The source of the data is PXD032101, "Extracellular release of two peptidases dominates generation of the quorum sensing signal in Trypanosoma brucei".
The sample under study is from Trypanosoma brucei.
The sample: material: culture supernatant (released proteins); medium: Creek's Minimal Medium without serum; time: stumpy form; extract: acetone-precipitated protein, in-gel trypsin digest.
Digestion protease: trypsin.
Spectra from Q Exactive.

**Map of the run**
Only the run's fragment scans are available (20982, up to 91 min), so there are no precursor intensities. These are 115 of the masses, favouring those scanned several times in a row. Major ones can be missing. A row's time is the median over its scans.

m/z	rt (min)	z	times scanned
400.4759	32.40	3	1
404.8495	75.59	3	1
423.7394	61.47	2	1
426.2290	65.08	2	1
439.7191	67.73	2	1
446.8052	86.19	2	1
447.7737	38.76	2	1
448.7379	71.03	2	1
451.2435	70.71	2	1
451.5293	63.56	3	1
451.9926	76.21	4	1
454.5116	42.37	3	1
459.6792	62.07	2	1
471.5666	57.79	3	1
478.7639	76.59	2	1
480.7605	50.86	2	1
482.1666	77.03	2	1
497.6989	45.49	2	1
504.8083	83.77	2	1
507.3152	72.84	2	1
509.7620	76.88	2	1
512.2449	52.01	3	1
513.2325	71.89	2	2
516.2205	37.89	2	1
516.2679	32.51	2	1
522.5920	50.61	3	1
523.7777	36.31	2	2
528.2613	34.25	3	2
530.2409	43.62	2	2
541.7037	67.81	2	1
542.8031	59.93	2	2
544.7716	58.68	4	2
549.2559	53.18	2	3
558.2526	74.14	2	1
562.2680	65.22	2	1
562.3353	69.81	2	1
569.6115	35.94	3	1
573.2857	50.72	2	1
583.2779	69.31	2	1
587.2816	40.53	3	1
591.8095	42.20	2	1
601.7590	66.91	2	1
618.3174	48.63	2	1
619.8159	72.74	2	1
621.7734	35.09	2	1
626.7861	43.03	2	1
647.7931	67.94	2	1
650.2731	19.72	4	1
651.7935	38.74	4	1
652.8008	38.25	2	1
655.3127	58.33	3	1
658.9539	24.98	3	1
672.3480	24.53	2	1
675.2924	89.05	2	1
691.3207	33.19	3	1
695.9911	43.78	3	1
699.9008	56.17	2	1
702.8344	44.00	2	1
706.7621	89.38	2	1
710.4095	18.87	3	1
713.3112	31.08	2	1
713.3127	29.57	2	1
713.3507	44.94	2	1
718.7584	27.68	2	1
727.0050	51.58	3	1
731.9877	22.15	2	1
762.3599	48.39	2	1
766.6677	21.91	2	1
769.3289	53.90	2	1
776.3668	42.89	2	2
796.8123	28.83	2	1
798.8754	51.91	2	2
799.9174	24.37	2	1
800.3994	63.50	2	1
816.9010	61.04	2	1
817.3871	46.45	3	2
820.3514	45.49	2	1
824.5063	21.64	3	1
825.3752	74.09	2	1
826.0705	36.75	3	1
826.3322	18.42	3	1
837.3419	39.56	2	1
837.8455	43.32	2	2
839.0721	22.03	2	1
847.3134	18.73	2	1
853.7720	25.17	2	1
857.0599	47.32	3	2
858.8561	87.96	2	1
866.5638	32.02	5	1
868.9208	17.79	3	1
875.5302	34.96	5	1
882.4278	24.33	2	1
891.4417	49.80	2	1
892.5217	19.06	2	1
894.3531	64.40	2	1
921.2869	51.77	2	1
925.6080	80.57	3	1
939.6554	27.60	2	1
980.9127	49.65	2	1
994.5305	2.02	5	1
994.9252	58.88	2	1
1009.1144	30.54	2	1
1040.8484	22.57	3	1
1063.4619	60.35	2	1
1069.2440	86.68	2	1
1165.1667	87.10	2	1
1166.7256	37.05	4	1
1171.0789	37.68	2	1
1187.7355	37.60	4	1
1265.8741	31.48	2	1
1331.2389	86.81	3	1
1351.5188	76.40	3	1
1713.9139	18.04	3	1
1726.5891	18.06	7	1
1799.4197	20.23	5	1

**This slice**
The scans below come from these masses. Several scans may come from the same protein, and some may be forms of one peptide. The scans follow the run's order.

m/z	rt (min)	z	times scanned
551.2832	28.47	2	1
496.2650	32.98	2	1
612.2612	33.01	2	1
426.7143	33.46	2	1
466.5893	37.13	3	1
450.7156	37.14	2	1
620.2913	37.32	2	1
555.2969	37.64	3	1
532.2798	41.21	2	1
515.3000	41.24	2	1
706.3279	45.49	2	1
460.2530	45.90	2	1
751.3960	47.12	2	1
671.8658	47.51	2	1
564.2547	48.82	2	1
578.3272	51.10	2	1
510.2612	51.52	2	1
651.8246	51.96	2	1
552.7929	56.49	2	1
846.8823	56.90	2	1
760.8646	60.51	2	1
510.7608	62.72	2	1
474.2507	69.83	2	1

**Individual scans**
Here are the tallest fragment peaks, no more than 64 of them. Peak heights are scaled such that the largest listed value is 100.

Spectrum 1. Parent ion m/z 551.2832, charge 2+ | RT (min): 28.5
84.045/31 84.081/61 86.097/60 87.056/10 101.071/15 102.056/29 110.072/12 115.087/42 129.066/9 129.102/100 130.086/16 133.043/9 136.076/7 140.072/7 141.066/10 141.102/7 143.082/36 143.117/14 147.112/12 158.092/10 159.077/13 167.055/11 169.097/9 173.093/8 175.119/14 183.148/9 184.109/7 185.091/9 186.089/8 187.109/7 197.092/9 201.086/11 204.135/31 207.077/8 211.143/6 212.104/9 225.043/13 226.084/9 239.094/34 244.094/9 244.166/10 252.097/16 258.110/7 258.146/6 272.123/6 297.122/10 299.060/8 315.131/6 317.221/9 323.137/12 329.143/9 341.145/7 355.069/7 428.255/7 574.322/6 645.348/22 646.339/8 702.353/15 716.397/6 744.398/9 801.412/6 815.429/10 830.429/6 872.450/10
ID: unidentified

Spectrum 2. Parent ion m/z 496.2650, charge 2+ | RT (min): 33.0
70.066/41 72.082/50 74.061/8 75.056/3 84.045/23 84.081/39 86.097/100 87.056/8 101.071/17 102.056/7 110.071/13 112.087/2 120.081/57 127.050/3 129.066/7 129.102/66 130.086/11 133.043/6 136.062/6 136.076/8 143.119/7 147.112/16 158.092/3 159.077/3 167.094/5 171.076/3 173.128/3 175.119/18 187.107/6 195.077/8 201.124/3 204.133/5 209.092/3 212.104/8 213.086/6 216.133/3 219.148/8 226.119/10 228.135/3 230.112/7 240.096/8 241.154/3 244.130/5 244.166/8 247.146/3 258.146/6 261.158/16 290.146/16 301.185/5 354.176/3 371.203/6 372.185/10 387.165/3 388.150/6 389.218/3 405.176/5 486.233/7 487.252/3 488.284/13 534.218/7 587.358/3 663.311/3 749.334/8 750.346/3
ID: QEFVVQNK
Certainty: 99%
Protein: Heat shock protein 83 (HSP83, P12861)
Peak identities:
147.112 y1
261.158 y2
389.218 y3
488.284 y4
587.358 y5
405.176 b3
129.102 y1-H2O
130.086 y1-NH3
244.130 y2-NH3
371.203 y3-H2O
372.185 y3-NH3
240.096 b2-H2O
387.165 b3-H2O
388.150 b3-NH3
486.233 b4-H2O
101.071 a1
230.112 a2
487.252 p-H2O²⁺
72.082 V immonium
84.045 E-H2O immonium
84.081 K-NH3 immonium
87.056 N immonium
102.056 E immonium
120.081 F immonium

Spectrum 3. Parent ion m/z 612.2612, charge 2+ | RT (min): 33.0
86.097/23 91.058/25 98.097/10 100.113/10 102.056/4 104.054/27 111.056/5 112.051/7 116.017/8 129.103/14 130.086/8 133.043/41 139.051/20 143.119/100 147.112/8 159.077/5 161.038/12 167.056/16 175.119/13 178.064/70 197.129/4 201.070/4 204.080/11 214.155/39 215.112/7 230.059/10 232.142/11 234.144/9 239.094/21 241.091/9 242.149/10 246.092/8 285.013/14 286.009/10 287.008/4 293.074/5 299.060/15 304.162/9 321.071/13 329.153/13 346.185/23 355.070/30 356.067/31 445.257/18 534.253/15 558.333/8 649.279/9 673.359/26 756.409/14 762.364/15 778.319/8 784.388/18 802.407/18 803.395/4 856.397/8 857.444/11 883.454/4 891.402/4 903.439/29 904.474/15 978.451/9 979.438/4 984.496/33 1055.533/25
ID: MNSELDTEER
Certainty: 90%
Protein: 14-3-3-like protein, putative (Tb11.01.1290, Q383X6)
Peak identities:
175.119 y1
304.162 y2
534.253 y4
649.279 y5
762.364 y6
891.402 y7
246.092 b2
86.097 L/I immonium
102.056 E immonium
104.054 M immonium

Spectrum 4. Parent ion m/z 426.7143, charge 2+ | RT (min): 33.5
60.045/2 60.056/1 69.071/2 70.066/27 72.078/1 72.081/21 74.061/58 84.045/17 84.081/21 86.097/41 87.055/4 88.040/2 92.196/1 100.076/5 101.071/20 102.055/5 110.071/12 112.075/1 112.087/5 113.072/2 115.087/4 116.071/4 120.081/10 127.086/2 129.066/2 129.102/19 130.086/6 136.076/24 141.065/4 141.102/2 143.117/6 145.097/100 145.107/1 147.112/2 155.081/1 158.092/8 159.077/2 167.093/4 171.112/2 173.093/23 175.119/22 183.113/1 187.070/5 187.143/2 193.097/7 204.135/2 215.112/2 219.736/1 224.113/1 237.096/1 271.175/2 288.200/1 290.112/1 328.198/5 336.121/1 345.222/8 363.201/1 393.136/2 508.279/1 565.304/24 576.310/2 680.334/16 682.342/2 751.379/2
ID: TADGYGLR
Certainty: 99%
Protein: Small ribosomal subunit protein eS1 (Tb10.70.3360, Q38BK6)
Peak identities:
175.119 y1
288.200 y2
345.222 y3
508.279 y4
565.304 y5
680.334 y6
751.379 y7
173.093 b2
158.092 y1-NH3
271.175 y2-NH3
328.198 y3-NH3
155.081 b2-H2O
74.061 a1
145.097 a2
143.117 internal GL-CO
159.077 internal AD-CO
171.112 internal GL
187.070 internal AD
393.136 internal DGYG
86.097 L/I immonium
88.040 D immonium
112.087 R-NH3 immonium
136.076 Y immonium

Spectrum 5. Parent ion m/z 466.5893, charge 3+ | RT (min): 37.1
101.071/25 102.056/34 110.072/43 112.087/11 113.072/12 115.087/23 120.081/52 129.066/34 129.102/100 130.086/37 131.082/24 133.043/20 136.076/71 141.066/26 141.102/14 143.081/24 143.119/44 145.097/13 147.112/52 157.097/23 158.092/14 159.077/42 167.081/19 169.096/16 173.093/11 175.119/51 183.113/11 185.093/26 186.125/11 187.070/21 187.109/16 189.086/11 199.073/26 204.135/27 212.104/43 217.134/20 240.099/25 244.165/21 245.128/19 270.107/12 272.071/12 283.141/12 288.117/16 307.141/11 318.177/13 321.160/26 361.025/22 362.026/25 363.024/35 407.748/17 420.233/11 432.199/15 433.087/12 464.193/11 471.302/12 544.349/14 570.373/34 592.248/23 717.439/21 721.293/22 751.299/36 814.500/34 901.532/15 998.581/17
ID: none found

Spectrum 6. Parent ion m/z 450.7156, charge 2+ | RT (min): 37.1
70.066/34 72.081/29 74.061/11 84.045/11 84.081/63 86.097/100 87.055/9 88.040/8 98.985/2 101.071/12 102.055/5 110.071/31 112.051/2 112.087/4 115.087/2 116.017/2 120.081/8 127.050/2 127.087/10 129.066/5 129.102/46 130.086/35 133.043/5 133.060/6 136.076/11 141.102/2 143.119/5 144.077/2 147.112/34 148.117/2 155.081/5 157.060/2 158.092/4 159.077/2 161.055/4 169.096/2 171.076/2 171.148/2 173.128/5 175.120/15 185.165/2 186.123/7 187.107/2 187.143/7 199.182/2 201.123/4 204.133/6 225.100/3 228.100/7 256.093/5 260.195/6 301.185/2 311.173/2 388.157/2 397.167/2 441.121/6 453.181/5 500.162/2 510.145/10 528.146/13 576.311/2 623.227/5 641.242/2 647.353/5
ID: (fo)-DC(cam)HSLLK
Certainty: 85%
Protein: Arginine kinase (Tb09.160.4590, Q38EU9)
Peak identities:
147.112 y1
260.195 y2
441.121 b3
528.146 b4
641.242 b5
129.102 y1-H2O
130.086 y1-NH3
510.145 b4-H2O
623.227 b5-H2O
84.081 K-NH3 immonium
86.097 L/I immonium
88.040 D immonium
110.071 H immonium
133.043 C(cam) immonium
148.117 y1 13C

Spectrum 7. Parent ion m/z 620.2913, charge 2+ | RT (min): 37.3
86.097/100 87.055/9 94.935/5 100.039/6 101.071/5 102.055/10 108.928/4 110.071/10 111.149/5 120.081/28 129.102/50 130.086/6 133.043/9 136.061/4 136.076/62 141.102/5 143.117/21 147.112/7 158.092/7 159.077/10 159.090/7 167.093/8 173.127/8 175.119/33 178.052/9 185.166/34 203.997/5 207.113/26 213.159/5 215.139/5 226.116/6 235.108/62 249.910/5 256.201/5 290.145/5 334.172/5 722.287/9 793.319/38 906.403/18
ID: YAVIASC(cam)GQDR
Certainty: 99%
Protein: Protein transport protein Sec13, putative (Tb10.61.2630, Q388I4)
Peak identities:
175.119 y1
290.145 y2
722.287 y6
793.319 y7
906.403 y8
235.108 b2
334.172 b3
158.092 y1-NH3
207.113 a2
159.077 internal AS
185.166 internal VI-CO
213.159 internal VI
86.097 L/I immonium
101.071 Q immonium
133.043 C(cam) immonium
136.076 Y immonium

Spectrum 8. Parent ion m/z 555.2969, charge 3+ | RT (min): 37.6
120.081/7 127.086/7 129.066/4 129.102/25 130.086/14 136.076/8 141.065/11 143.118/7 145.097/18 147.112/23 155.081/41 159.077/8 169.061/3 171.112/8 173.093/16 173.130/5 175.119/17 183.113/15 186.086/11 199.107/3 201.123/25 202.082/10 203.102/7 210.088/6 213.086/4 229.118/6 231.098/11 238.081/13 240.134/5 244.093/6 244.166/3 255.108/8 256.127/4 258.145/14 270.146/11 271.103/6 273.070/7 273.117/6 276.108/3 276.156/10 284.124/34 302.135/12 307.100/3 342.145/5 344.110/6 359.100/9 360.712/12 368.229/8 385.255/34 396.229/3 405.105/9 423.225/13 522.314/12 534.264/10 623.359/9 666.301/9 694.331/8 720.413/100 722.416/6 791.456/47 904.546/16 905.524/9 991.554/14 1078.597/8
ID: ATEVANSSLAPTHPIR
Certainty: 99%
Protein: 14-3-3-like protein, putative (Tb11.01.1290, Q383X6)
Peak identities:
175.119 y1
385.255 y3
522.314 y4
623.359 y5
720.413 y6
360.712 y6²⁺
791.456 y7
396.229 y7²⁺
904.546 y8
991.554 y9
1078.597 y10
173.093 b2
302.135 b3
368.229 y3-NH3
155.081 b2-H2O
284.124 b3-H2O
145.097 a2
143.118 internal VA-CO
171.112 internal VA
173.130 internal SL-CO
183.113 internal SL-H2O
186.086 internal AN
199.107 internal PT
201.123 internal SL
202.082 internal NS
203.102 internal TE-CO
213.086 internal TE-H2O
229.118 internal EV
231.098 internal TE
255.108 internal ANS-H2O
270.146 internal APT
273.117 internal ANS

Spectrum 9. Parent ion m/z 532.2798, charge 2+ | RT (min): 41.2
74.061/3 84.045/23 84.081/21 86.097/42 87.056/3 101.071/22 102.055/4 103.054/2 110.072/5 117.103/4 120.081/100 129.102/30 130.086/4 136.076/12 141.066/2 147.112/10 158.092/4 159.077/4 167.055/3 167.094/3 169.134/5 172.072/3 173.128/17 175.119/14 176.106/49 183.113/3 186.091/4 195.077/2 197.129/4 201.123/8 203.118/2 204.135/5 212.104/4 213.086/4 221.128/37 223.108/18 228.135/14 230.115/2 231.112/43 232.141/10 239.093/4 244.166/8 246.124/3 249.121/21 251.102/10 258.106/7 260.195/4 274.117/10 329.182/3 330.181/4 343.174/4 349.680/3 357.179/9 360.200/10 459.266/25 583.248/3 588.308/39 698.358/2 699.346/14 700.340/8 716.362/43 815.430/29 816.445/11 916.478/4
ID: FTVQEVQGR
Certainty: 99%
Protein: Small ribosomal subunit protein eS1 (Tb10.70.3360, Q38BK6)
Peak identities:
175.119 y1
232.141 y2
360.200 y3
459.266 y4
588.308 y5
716.362 y6
815.430 y7
916.478 y8
249.121 b2
158.092 y1-NH3
343.174 y3-NH3
698.358 y6-H2O
699.346 y6-NH3
349.680 y6-H2O²⁺
231.112 b2-H2O
330.181 b3-H2O
221.128 a2
173.128 internal TV-CO
183.113 internal TV-H2O
201.123 internal TV
228.135 internal VQ
258.106 internal QE
329.182 internal TVQ
357.179 internal VQE
74.061 T immonium
84.045 E-H2O immonium
101.071 Q immonium
102.055 E immonium
120.081 F immonium

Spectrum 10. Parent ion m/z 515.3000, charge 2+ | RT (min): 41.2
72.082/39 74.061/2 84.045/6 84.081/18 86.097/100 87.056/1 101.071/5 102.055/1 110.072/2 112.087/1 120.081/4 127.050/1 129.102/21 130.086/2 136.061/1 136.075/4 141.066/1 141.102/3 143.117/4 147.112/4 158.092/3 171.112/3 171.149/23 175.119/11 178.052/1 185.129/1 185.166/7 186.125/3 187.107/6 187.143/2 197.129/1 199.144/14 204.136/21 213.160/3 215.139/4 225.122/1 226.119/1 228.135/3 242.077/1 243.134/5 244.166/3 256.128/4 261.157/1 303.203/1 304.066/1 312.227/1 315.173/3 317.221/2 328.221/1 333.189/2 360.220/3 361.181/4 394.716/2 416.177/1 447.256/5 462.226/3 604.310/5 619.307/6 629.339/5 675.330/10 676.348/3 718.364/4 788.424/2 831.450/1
ID: VVIVGDSGVGK
Certainty: 99%
Protein: Small GTP-binding protein Rab11 (Tb08.29H22.590, D6XLG8)
Peak identities:
147.112 y1
204.136 y2
303.203 y3
360.220 y4
447.256 y5
619.307 y7
718.364 y8
831.450 y9
199.144 b2
312.227 b3
129.102 y1-H2O
130.086 y1-NH3
186.125 y2-H2O
187.107 y2-NH3
171.149 a2
185.166 internal VI-CO
213.160 internal VI
72.082 V immonium
84.081 K-NH3 immonium
86.097 L/I immonium

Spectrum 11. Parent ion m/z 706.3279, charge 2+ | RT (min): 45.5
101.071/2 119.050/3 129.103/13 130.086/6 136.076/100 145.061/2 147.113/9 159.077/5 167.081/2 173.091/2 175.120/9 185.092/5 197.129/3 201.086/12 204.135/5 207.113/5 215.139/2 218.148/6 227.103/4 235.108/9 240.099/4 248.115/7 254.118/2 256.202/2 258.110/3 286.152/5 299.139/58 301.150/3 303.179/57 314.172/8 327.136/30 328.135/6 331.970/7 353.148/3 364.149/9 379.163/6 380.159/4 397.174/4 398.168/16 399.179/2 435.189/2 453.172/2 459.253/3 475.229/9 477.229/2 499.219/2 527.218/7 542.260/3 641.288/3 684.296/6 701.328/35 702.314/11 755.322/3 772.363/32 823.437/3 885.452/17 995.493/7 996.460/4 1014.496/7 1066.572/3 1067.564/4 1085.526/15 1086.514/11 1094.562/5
ID: YYAEIAPEGDQR
Certainty: 99%
Protein: 14-3-3-like protein, putative (Tb11.01.1290, Q383X6)
Peak identities:
175.120 y1
303.179 y2
475.229 y4
701.328 y6
772.363 y7
885.452 y8
1014.496 y9
1085.526 y10
327.136 b2
398.168 b3
527.218 b4
286.152 y2-NH3
684.296 y6-NH3
380.159 b3-H2O
299.139 a2
499.219 a4
201.086 internal AE
207.113 internal YA-CO
227.103 internal PE
235.108 internal YA
314.172 internal AEI
101.071 Q immonium
136.076 Y immonium

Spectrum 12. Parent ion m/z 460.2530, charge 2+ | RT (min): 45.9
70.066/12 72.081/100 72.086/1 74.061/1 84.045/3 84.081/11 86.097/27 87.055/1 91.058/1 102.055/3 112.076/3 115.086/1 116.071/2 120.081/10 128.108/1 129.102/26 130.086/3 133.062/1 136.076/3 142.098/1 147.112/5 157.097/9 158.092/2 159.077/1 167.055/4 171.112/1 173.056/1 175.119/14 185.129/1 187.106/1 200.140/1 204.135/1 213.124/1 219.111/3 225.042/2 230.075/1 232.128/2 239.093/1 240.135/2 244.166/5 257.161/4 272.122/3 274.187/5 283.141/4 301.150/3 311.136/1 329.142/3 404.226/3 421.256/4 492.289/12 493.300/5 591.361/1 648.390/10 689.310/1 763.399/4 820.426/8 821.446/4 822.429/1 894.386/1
ID: VGDGVAFVR
Certainty: 99%
Protein: Spermidine synthase, putative (Tb09.v1.0380, Q38EH6)
Peak identities:
175.119 y1
274.187 y2
421.256 y3
492.289 y4
591.361 y5
648.390 y6
763.399 y7
820.426 y8
157.097 b2
272.122 b3
329.142 b4
158.092 y1-NH3
257.161 y2-NH3
404.226 y3-NH3
311.136 b4-H2O
129.102 a2
301.150 a4
171.112 internal VA
173.056 internal GD
219.111 internal AF
230.075 internal GDG
72.081 V immonium
120.081 F immonium

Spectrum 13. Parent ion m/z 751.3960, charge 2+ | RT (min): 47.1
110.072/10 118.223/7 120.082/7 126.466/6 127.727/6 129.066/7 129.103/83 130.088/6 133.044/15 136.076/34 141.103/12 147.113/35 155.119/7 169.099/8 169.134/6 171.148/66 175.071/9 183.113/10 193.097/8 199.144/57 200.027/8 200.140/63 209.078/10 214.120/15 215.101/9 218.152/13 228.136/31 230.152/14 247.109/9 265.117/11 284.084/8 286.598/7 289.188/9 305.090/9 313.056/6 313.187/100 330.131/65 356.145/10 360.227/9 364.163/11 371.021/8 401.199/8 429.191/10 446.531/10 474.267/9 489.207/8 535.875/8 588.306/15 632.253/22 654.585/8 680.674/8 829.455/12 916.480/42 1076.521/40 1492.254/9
ID: VVNIC(cam)SGALNNAAAK
Certainty: 99%
Protein: serine--tRNA ligase (Tb11.02.5020, Q384V4)
Peak identities:
147.113 y1
218.152 y2
289.188 y3
360.227 y4
474.267 y5
588.306 y6
829.455 y9
916.480 y10
1076.521 y11
199.144 b2
313.187 b3
129.103 y1-H2O
130.088 y1-NH3
200.140 y2-H2O
171.148 a2
129.066 internal GA
214.120 internal VN
228.136 internal NI
305.090 internal C(cam)SG
133.044 C(cam) immonium

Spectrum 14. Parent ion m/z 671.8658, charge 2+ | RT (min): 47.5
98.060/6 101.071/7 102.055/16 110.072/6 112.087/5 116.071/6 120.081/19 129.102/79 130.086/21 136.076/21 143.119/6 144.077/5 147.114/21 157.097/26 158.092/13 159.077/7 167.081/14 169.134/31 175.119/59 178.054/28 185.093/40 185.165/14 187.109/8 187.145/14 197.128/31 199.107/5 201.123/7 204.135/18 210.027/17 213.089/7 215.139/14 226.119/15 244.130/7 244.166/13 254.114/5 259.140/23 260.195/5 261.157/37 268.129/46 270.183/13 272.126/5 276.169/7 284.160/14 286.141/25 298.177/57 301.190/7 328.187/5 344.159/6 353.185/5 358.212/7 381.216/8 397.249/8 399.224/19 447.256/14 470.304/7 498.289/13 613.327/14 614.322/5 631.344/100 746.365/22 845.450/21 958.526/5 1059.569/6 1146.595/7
ID: VPSTLVDPSSVNK
Certainty: 99%
Protein: Proteasome subunit alpha type-5 (Q9XZG5)
Peak identities:
147.114 y1
261.157 y2
447.256 y4
631.344 y6
746.365 y7
845.450 y8
958.526 y9
1059.569 y10
1146.595 y11
197.128 b2
284.160 b3
498.289 b5
129.102 y1-H2O
130.086 y1-NH3
244.130 y2-NH3
613.327 y6-H2O
614.322 y6-NH3
169.134 a2
254.114 internal PSS-H2O
268.129 internal PST-H2O
272.126 internal PSS
286.141 internal PST
328.187 internal LVD
399.224 internal PSTL

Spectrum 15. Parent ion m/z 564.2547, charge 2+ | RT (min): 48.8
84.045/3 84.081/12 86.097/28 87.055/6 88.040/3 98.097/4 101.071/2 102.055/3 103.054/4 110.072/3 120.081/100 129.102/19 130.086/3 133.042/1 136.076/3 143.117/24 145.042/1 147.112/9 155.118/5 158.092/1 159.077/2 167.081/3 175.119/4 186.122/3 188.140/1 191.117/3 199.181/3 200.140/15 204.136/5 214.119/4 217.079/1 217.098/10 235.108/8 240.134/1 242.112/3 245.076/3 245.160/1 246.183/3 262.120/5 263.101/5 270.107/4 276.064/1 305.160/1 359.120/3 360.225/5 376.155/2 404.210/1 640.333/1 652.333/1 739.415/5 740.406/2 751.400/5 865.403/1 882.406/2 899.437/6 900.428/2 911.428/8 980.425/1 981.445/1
ID: FDDENFNVK
Certainty: 98%
Protein: Peptidyl-prolyl cis-trans isomerase (Tb07.26A24.370, Q57X93)
Peak identities:
147.112 y1
246.183 y2
360.225 y3
865.403 y7
980.425 y8
263.101 b2
129.102 y1-H2O
130.086 y1-NH3
235.108 a2
359.120 internal DEN
84.045 E-H2O immonium
84.081 K-NH3 immonium
87.055 N immonium
88.040 D immonium
102.055 E immonium
120.081 F immonium

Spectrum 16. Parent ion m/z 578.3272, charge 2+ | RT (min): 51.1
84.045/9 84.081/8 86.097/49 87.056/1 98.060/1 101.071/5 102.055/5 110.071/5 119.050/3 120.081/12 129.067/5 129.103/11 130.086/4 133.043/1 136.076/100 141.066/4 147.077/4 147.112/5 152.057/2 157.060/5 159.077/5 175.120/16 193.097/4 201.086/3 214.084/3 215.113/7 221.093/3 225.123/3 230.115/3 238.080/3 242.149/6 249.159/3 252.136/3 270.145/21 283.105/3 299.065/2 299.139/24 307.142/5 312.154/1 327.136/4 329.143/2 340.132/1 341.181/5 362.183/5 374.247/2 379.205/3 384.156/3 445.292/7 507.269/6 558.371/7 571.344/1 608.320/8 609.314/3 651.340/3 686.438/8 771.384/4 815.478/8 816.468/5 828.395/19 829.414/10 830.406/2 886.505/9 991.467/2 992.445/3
ID: (fo)-QLAEQLAAKR
Certainty: 90%
Protein: 60S ribosomal protein L19, putative (Tb07.27E10.210, Q57ZI7)
Peak identities:
175.120 y1
374.247 y3
445.292 y4
558.371 y5
686.438 y6
815.478 y7
886.505 y8
157.060 b1
270.145 b2
341.181 b3
252.136 b2-H2O
129.067 a1
242.149 a2
329.143 internal AEQ
84.045 E-H2O immonium
84.081 K-NH3 immonium
86.097 L/I immonium
101.071 Q immonium
102.055 E immonium

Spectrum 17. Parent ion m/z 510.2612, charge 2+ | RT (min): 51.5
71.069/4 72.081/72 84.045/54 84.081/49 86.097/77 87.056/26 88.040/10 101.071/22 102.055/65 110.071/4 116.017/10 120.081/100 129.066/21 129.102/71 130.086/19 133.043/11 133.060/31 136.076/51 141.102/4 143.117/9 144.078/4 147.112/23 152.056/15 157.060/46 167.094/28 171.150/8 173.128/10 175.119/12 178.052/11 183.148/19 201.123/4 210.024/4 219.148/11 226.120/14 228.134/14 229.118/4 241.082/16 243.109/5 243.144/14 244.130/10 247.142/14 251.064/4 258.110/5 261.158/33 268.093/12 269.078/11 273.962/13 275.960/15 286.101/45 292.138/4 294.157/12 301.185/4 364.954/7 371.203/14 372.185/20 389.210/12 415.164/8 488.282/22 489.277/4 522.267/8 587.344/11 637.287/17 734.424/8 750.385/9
Relative to scan 2, this peptide measures about 27.99 Da heavier. Recurring here: that scan's y1, y2, y3, y4 and y5.
ID: (fo)-QEFVVQNK
Certainty: 85%
Protein: Heat shock protein 83 (HSP83, P12861)
Peak identities:
147.112 y1
261.158 y2
389.210 y3
488.282 y4
587.344 y5
734.424 y6
157.060 b1
286.101 b2
129.102 y1-H2O
130.086 y1-NH3
243.144 y2-H2O
244.130 y2-NH3
371.203 y3-H2O
372.185 y3-NH3
268.093 b2-H2O
269.078 b2-NH3
415.164 b3-H2O
129.066 a1
258.110 a2
72.081 V immonium
84.045 E-H2O immonium
84.081 K-NH3 immonium
87.056 N immonium
101.071 Q immonium
102.055 E immonium
120.081 F immonium

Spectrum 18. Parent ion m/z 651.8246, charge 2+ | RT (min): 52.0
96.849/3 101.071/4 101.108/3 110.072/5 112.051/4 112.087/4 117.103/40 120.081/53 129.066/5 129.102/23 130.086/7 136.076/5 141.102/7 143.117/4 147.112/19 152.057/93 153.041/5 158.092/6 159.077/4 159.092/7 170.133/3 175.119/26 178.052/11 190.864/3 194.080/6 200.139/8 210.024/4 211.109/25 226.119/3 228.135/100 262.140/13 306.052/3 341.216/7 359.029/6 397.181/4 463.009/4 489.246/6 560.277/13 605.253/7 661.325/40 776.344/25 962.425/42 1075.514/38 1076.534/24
ID: VQIWDTAGQER
Certainty: 99%
Protein: Small GTP-binding protein Rab11 (Tb08.29H22.590, D6XLG8)
Peak identities:
175.119 y1
489.246 y4
560.277 y5
661.325 y6
776.344 y7
962.425 y8
1075.514 y9
228.135 b2
341.216 b3
158.092 y1-NH3
211.109 b2-NH3
200.139 a2
129.066 internal AG
101.071 Q immonium
112.087 R-NH3 immonium
159.092 W immonium

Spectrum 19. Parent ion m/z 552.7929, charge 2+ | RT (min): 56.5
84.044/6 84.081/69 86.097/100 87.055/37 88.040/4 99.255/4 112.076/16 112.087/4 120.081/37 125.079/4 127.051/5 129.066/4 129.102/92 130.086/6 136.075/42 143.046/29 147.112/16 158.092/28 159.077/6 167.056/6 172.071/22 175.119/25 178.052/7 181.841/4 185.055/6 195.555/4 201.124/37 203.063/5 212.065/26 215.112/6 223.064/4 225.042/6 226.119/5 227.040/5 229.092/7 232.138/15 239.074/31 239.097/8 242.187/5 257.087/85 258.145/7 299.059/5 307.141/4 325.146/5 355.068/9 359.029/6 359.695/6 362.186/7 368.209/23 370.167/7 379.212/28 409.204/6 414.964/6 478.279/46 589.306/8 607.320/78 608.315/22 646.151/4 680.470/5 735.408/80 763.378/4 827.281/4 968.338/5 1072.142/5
ID: (fo)-GGNLKEVFGR
Certainty: 90%
Protein: Arginine kinase (Tb09.160.4590, Q38EU9)
Peak identities:
175.119 y1
232.138 y2
379.212 y3
478.279 y4
607.320 y5
735.408 y6
368.209 y6²⁺
143.046 b2
257.087 b3
370.167 b4
158.092 y1-NH3
215.112 y2-NH3
362.186 y3-NH3
589.306 y5-H2O
359.695 y6-NH3²⁺
239.074 b3-H2O
229.092 a3
172.071 internal GN
242.187 internal LK
258.145 internal KE
84.044 E-H2O immonium
84.081 K-NH3 immonium
86.097 L/I immonium
87.055 N immonium
112.087 R-NH3 immonium
120.081 F immonium

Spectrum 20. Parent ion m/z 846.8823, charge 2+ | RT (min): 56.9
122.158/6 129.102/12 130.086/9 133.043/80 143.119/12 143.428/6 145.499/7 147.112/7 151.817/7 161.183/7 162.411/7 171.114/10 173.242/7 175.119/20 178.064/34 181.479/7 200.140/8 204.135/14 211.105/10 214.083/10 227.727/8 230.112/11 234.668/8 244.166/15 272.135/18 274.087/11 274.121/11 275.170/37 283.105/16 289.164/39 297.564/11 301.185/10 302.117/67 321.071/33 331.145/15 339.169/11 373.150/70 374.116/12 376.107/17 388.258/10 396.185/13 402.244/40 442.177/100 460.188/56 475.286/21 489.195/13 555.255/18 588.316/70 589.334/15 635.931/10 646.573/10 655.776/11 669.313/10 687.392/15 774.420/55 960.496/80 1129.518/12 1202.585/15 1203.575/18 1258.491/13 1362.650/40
ID: GIC(cam)C(cam)NQGESVWLNR
Certainty: 99%
Protein: Spermidine synthase, putative (Tb09.v1.0380, Q38EH6)
Peak identities:
175.119 y1
289.164 y2
402.244 y3
588.316 y4
687.392 y5
774.420 y6
960.496 y8
1202.585 y10
171.114 b2
331.145 b3
272.135 y2-NH3
143.119 a2
133.043 C(cam) immonium

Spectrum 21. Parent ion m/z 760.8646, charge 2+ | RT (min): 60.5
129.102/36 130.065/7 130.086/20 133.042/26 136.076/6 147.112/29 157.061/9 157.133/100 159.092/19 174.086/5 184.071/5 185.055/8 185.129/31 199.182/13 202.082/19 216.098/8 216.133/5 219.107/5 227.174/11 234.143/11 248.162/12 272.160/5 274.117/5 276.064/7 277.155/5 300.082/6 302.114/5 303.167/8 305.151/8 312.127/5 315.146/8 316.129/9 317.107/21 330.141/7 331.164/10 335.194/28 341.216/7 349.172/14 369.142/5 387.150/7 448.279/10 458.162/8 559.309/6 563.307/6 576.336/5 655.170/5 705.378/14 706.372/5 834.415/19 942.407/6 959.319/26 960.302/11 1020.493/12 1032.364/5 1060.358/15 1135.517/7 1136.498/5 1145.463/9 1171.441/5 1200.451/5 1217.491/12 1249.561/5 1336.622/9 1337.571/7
ID: AISNDWEEQLSTK
Certainty: 99%
Protein: Heat shock protein 83 (HSP83, P12861)
Peak identities:
147.112 y1
248.162 y2
335.194 y3
448.279 y4
576.336 y5
705.378 y6
834.415 y7
1020.493 y8
1135.517 y9
1249.561 y10
1336.622 y11
185.129 b2
272.160 b3
129.102 y1-H2O
130.086 y1-NH3
559.309 y5-NH3
157.133 a2
174.086 internal SN-CO
184.071 internal SN-H2O
202.082 internal SN
274.117 internal DW-CO
302.114 internal DW
316.129 internal WE
317.107 internal SND
369.142 internal EEQ-H2O
387.150 internal EEQ
159.092 W immonium

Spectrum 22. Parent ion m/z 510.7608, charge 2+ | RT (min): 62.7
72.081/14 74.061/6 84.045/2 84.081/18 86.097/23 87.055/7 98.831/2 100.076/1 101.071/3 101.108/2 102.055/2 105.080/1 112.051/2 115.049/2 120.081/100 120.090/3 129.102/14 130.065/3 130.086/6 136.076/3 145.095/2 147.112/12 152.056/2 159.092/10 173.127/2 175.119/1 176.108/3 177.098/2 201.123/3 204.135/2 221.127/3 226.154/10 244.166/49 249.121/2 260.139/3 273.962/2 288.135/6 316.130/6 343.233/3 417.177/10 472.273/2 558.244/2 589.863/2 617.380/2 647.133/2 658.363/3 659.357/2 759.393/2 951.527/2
ID: GGFTWEVPK
Certainty: 99%
Protein: S-adenosylmethionine synthase (Tb06.30P15.620, Q586F9)
Peak identities:
147.112 y1
244.166 y2
343.233 y3
472.273 y4
658.363 y5
759.393 y6
115.049 b2
129.102 y1-H2O
130.086 y1-NH3
226.154 y2-H2O
87.055 a2
221.127 internal FT-CO
249.121 internal FT
316.130 internal WE
417.177 internal TWE
72.081 V immonium
74.061 T immonium
84.045 E-H2O immonium
84.081 K-NH3 immonium
101.108 K immonium
102.055 E immonium
120.081 F immonium
159.092 W immonium

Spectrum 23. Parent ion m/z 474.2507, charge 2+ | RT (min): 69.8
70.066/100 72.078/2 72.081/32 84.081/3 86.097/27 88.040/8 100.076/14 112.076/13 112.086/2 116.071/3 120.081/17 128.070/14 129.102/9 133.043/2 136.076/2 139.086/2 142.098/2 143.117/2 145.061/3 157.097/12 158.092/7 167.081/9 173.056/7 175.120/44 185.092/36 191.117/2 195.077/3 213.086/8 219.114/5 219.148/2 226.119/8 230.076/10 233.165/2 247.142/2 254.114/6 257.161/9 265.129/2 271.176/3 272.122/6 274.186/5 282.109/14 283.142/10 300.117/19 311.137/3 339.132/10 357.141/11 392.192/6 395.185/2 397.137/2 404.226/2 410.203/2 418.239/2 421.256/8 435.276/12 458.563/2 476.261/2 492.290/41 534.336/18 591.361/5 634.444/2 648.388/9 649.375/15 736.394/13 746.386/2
Compared with scan 12, this peptide measures about 28.00 Da heavier. Recurring here: scan 12's y1, y2, y3, y4, y5 and y6. Moved by the same mass: that scan's b2 to 185.092, b3 to 300.117, b4 to 357.141.
ID: (fo)-VGDGVAFVR
Certainty: 85%
Protein: Spermidine synthase, putative (Tb09.v1.0380, Q38EH6)
Peak identities:
175.120 y1
274.186 y2
421.256 y3
492.290 y4
591.361 y5
648.388 y6
128.070 b1
185.092 b2
300.117 b3
357.141 b4
158.092 y1-NH3
257.161 y2-NH3
404.226 y3-NH3
746.386 y7-NH3
167.081 b2-H2O
282.109 b3-H2O
339.132 b4-H2O
100.076 a1
157.097 a2
272.122 a3
145.061 internal GD-CO
173.056 internal GD
191.117 internal AF-CO
219.114 internal AF
219.148 internal FV-CO
230.076 internal GDG
247.142 internal FV
72.081 V immonium
88.040 D immonium
112.086 R-NH3 immonium
120.081 F immonium

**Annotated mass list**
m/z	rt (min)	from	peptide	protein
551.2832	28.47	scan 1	unknown	-
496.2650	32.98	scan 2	QEFVVQNK	HSP83
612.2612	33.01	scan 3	MNSELDTEER	14-3-3-like protein, putative (Q383X6)
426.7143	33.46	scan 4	TADGYGLR	Small ribosomal subunit protein eS1 (Q38BK6)
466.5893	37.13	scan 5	unknown	-
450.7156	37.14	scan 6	(fo)-DC(cam)HSLLK	Arginine kinase (Q38EU9)
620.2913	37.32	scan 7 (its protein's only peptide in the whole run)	YAVIASC(cam)GQDR	Protein transport protein Sec13, putative (Q388I4) (rests on one peptide)
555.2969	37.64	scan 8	ATEVANSSLAPTHPIR	14-3-3-like protein, putative (Q383X6)
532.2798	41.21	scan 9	FTVQEVQGR	Small ribosomal subunit protein eS1 (Q38BK6)
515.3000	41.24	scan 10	VVIVGDSGVGK	Tb08.29H22.590
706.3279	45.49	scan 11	YYAEIAPEGDQR	14-3-3-like protein, putative (Q383X6)
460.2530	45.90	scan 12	VGDGVAFVR	Spermidine synthase, putative (Q38EH6)
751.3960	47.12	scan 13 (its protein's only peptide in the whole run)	VVNIC(cam)SGALNNAAAK	serine--tRNA ligase (Q384V4) (rests on one peptide)
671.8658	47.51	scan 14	VPSTLVDPSSVNK	Proteasome subunit alpha type-5 (Q9XZG5)
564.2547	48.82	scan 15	FDDENFNVK	Tb07.26A24.370
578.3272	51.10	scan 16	(fo)-QLAEQLAAKR	Tb07.27E10.210
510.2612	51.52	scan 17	(fo)-QEFVVQNK	HSP83
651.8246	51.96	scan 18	VQIWDTAGQER	Tb08.29H22.590
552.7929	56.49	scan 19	(fo)-GGNLKEVFGR	Arginine kinase (Q38EU9)
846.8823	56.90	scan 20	GIC(cam)C(cam)NQGESVWLNR	Spermidine synthase, putative (Q38EH6)
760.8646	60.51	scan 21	AISNDWEEQLSTK	HSP83
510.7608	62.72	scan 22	GGFTWEVPK	Tb06.30P15.620
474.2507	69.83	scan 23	(fo)-VGDGVAFVR	Spermidine synthase, putative (Q38EH6)

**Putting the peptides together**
- Scans 2, 17 and 21: 2 peptides of Heat shock protein 83 (HSP83, P12861). These scans cover residues 260-267 and 290-302 of its 703 residues.
- Scans 3, 8 and 11: 3 peptides of 14-3-3-like protein, putative (Tb11.01.1290, Q383X6). These scans cover residues 60-69, 158-169 and 179-194 of its 262 residues.
- Scans 4 and 9: 2 peptides of Small ribosomal subunit protein eS1 (Tb10.70.3360, Q38BK6). These scans cover residues 88-96 and 131-138 of its 256 residues.
- Scans 6 and 19: 2 peptides of Arginine kinase (Tb09.160.4590, Q38EU9). These scans cover residues 22-28 and 236-245 of its 356 residues.
- Scans 10 and 18: 2 peptides of Small GTP-binding protein Rab11 (Tb08.29H22.590, D6XLG8). These scans cover residues 10-20 and 58-68 of its 216 residues.
- Scans 12, 20 and 23: 2 peptides of Spermidine synthase, putative (Tb09.v1.0380, Q38EH6). These scans cover residues 147-155 and 196-209 of its 298 residues.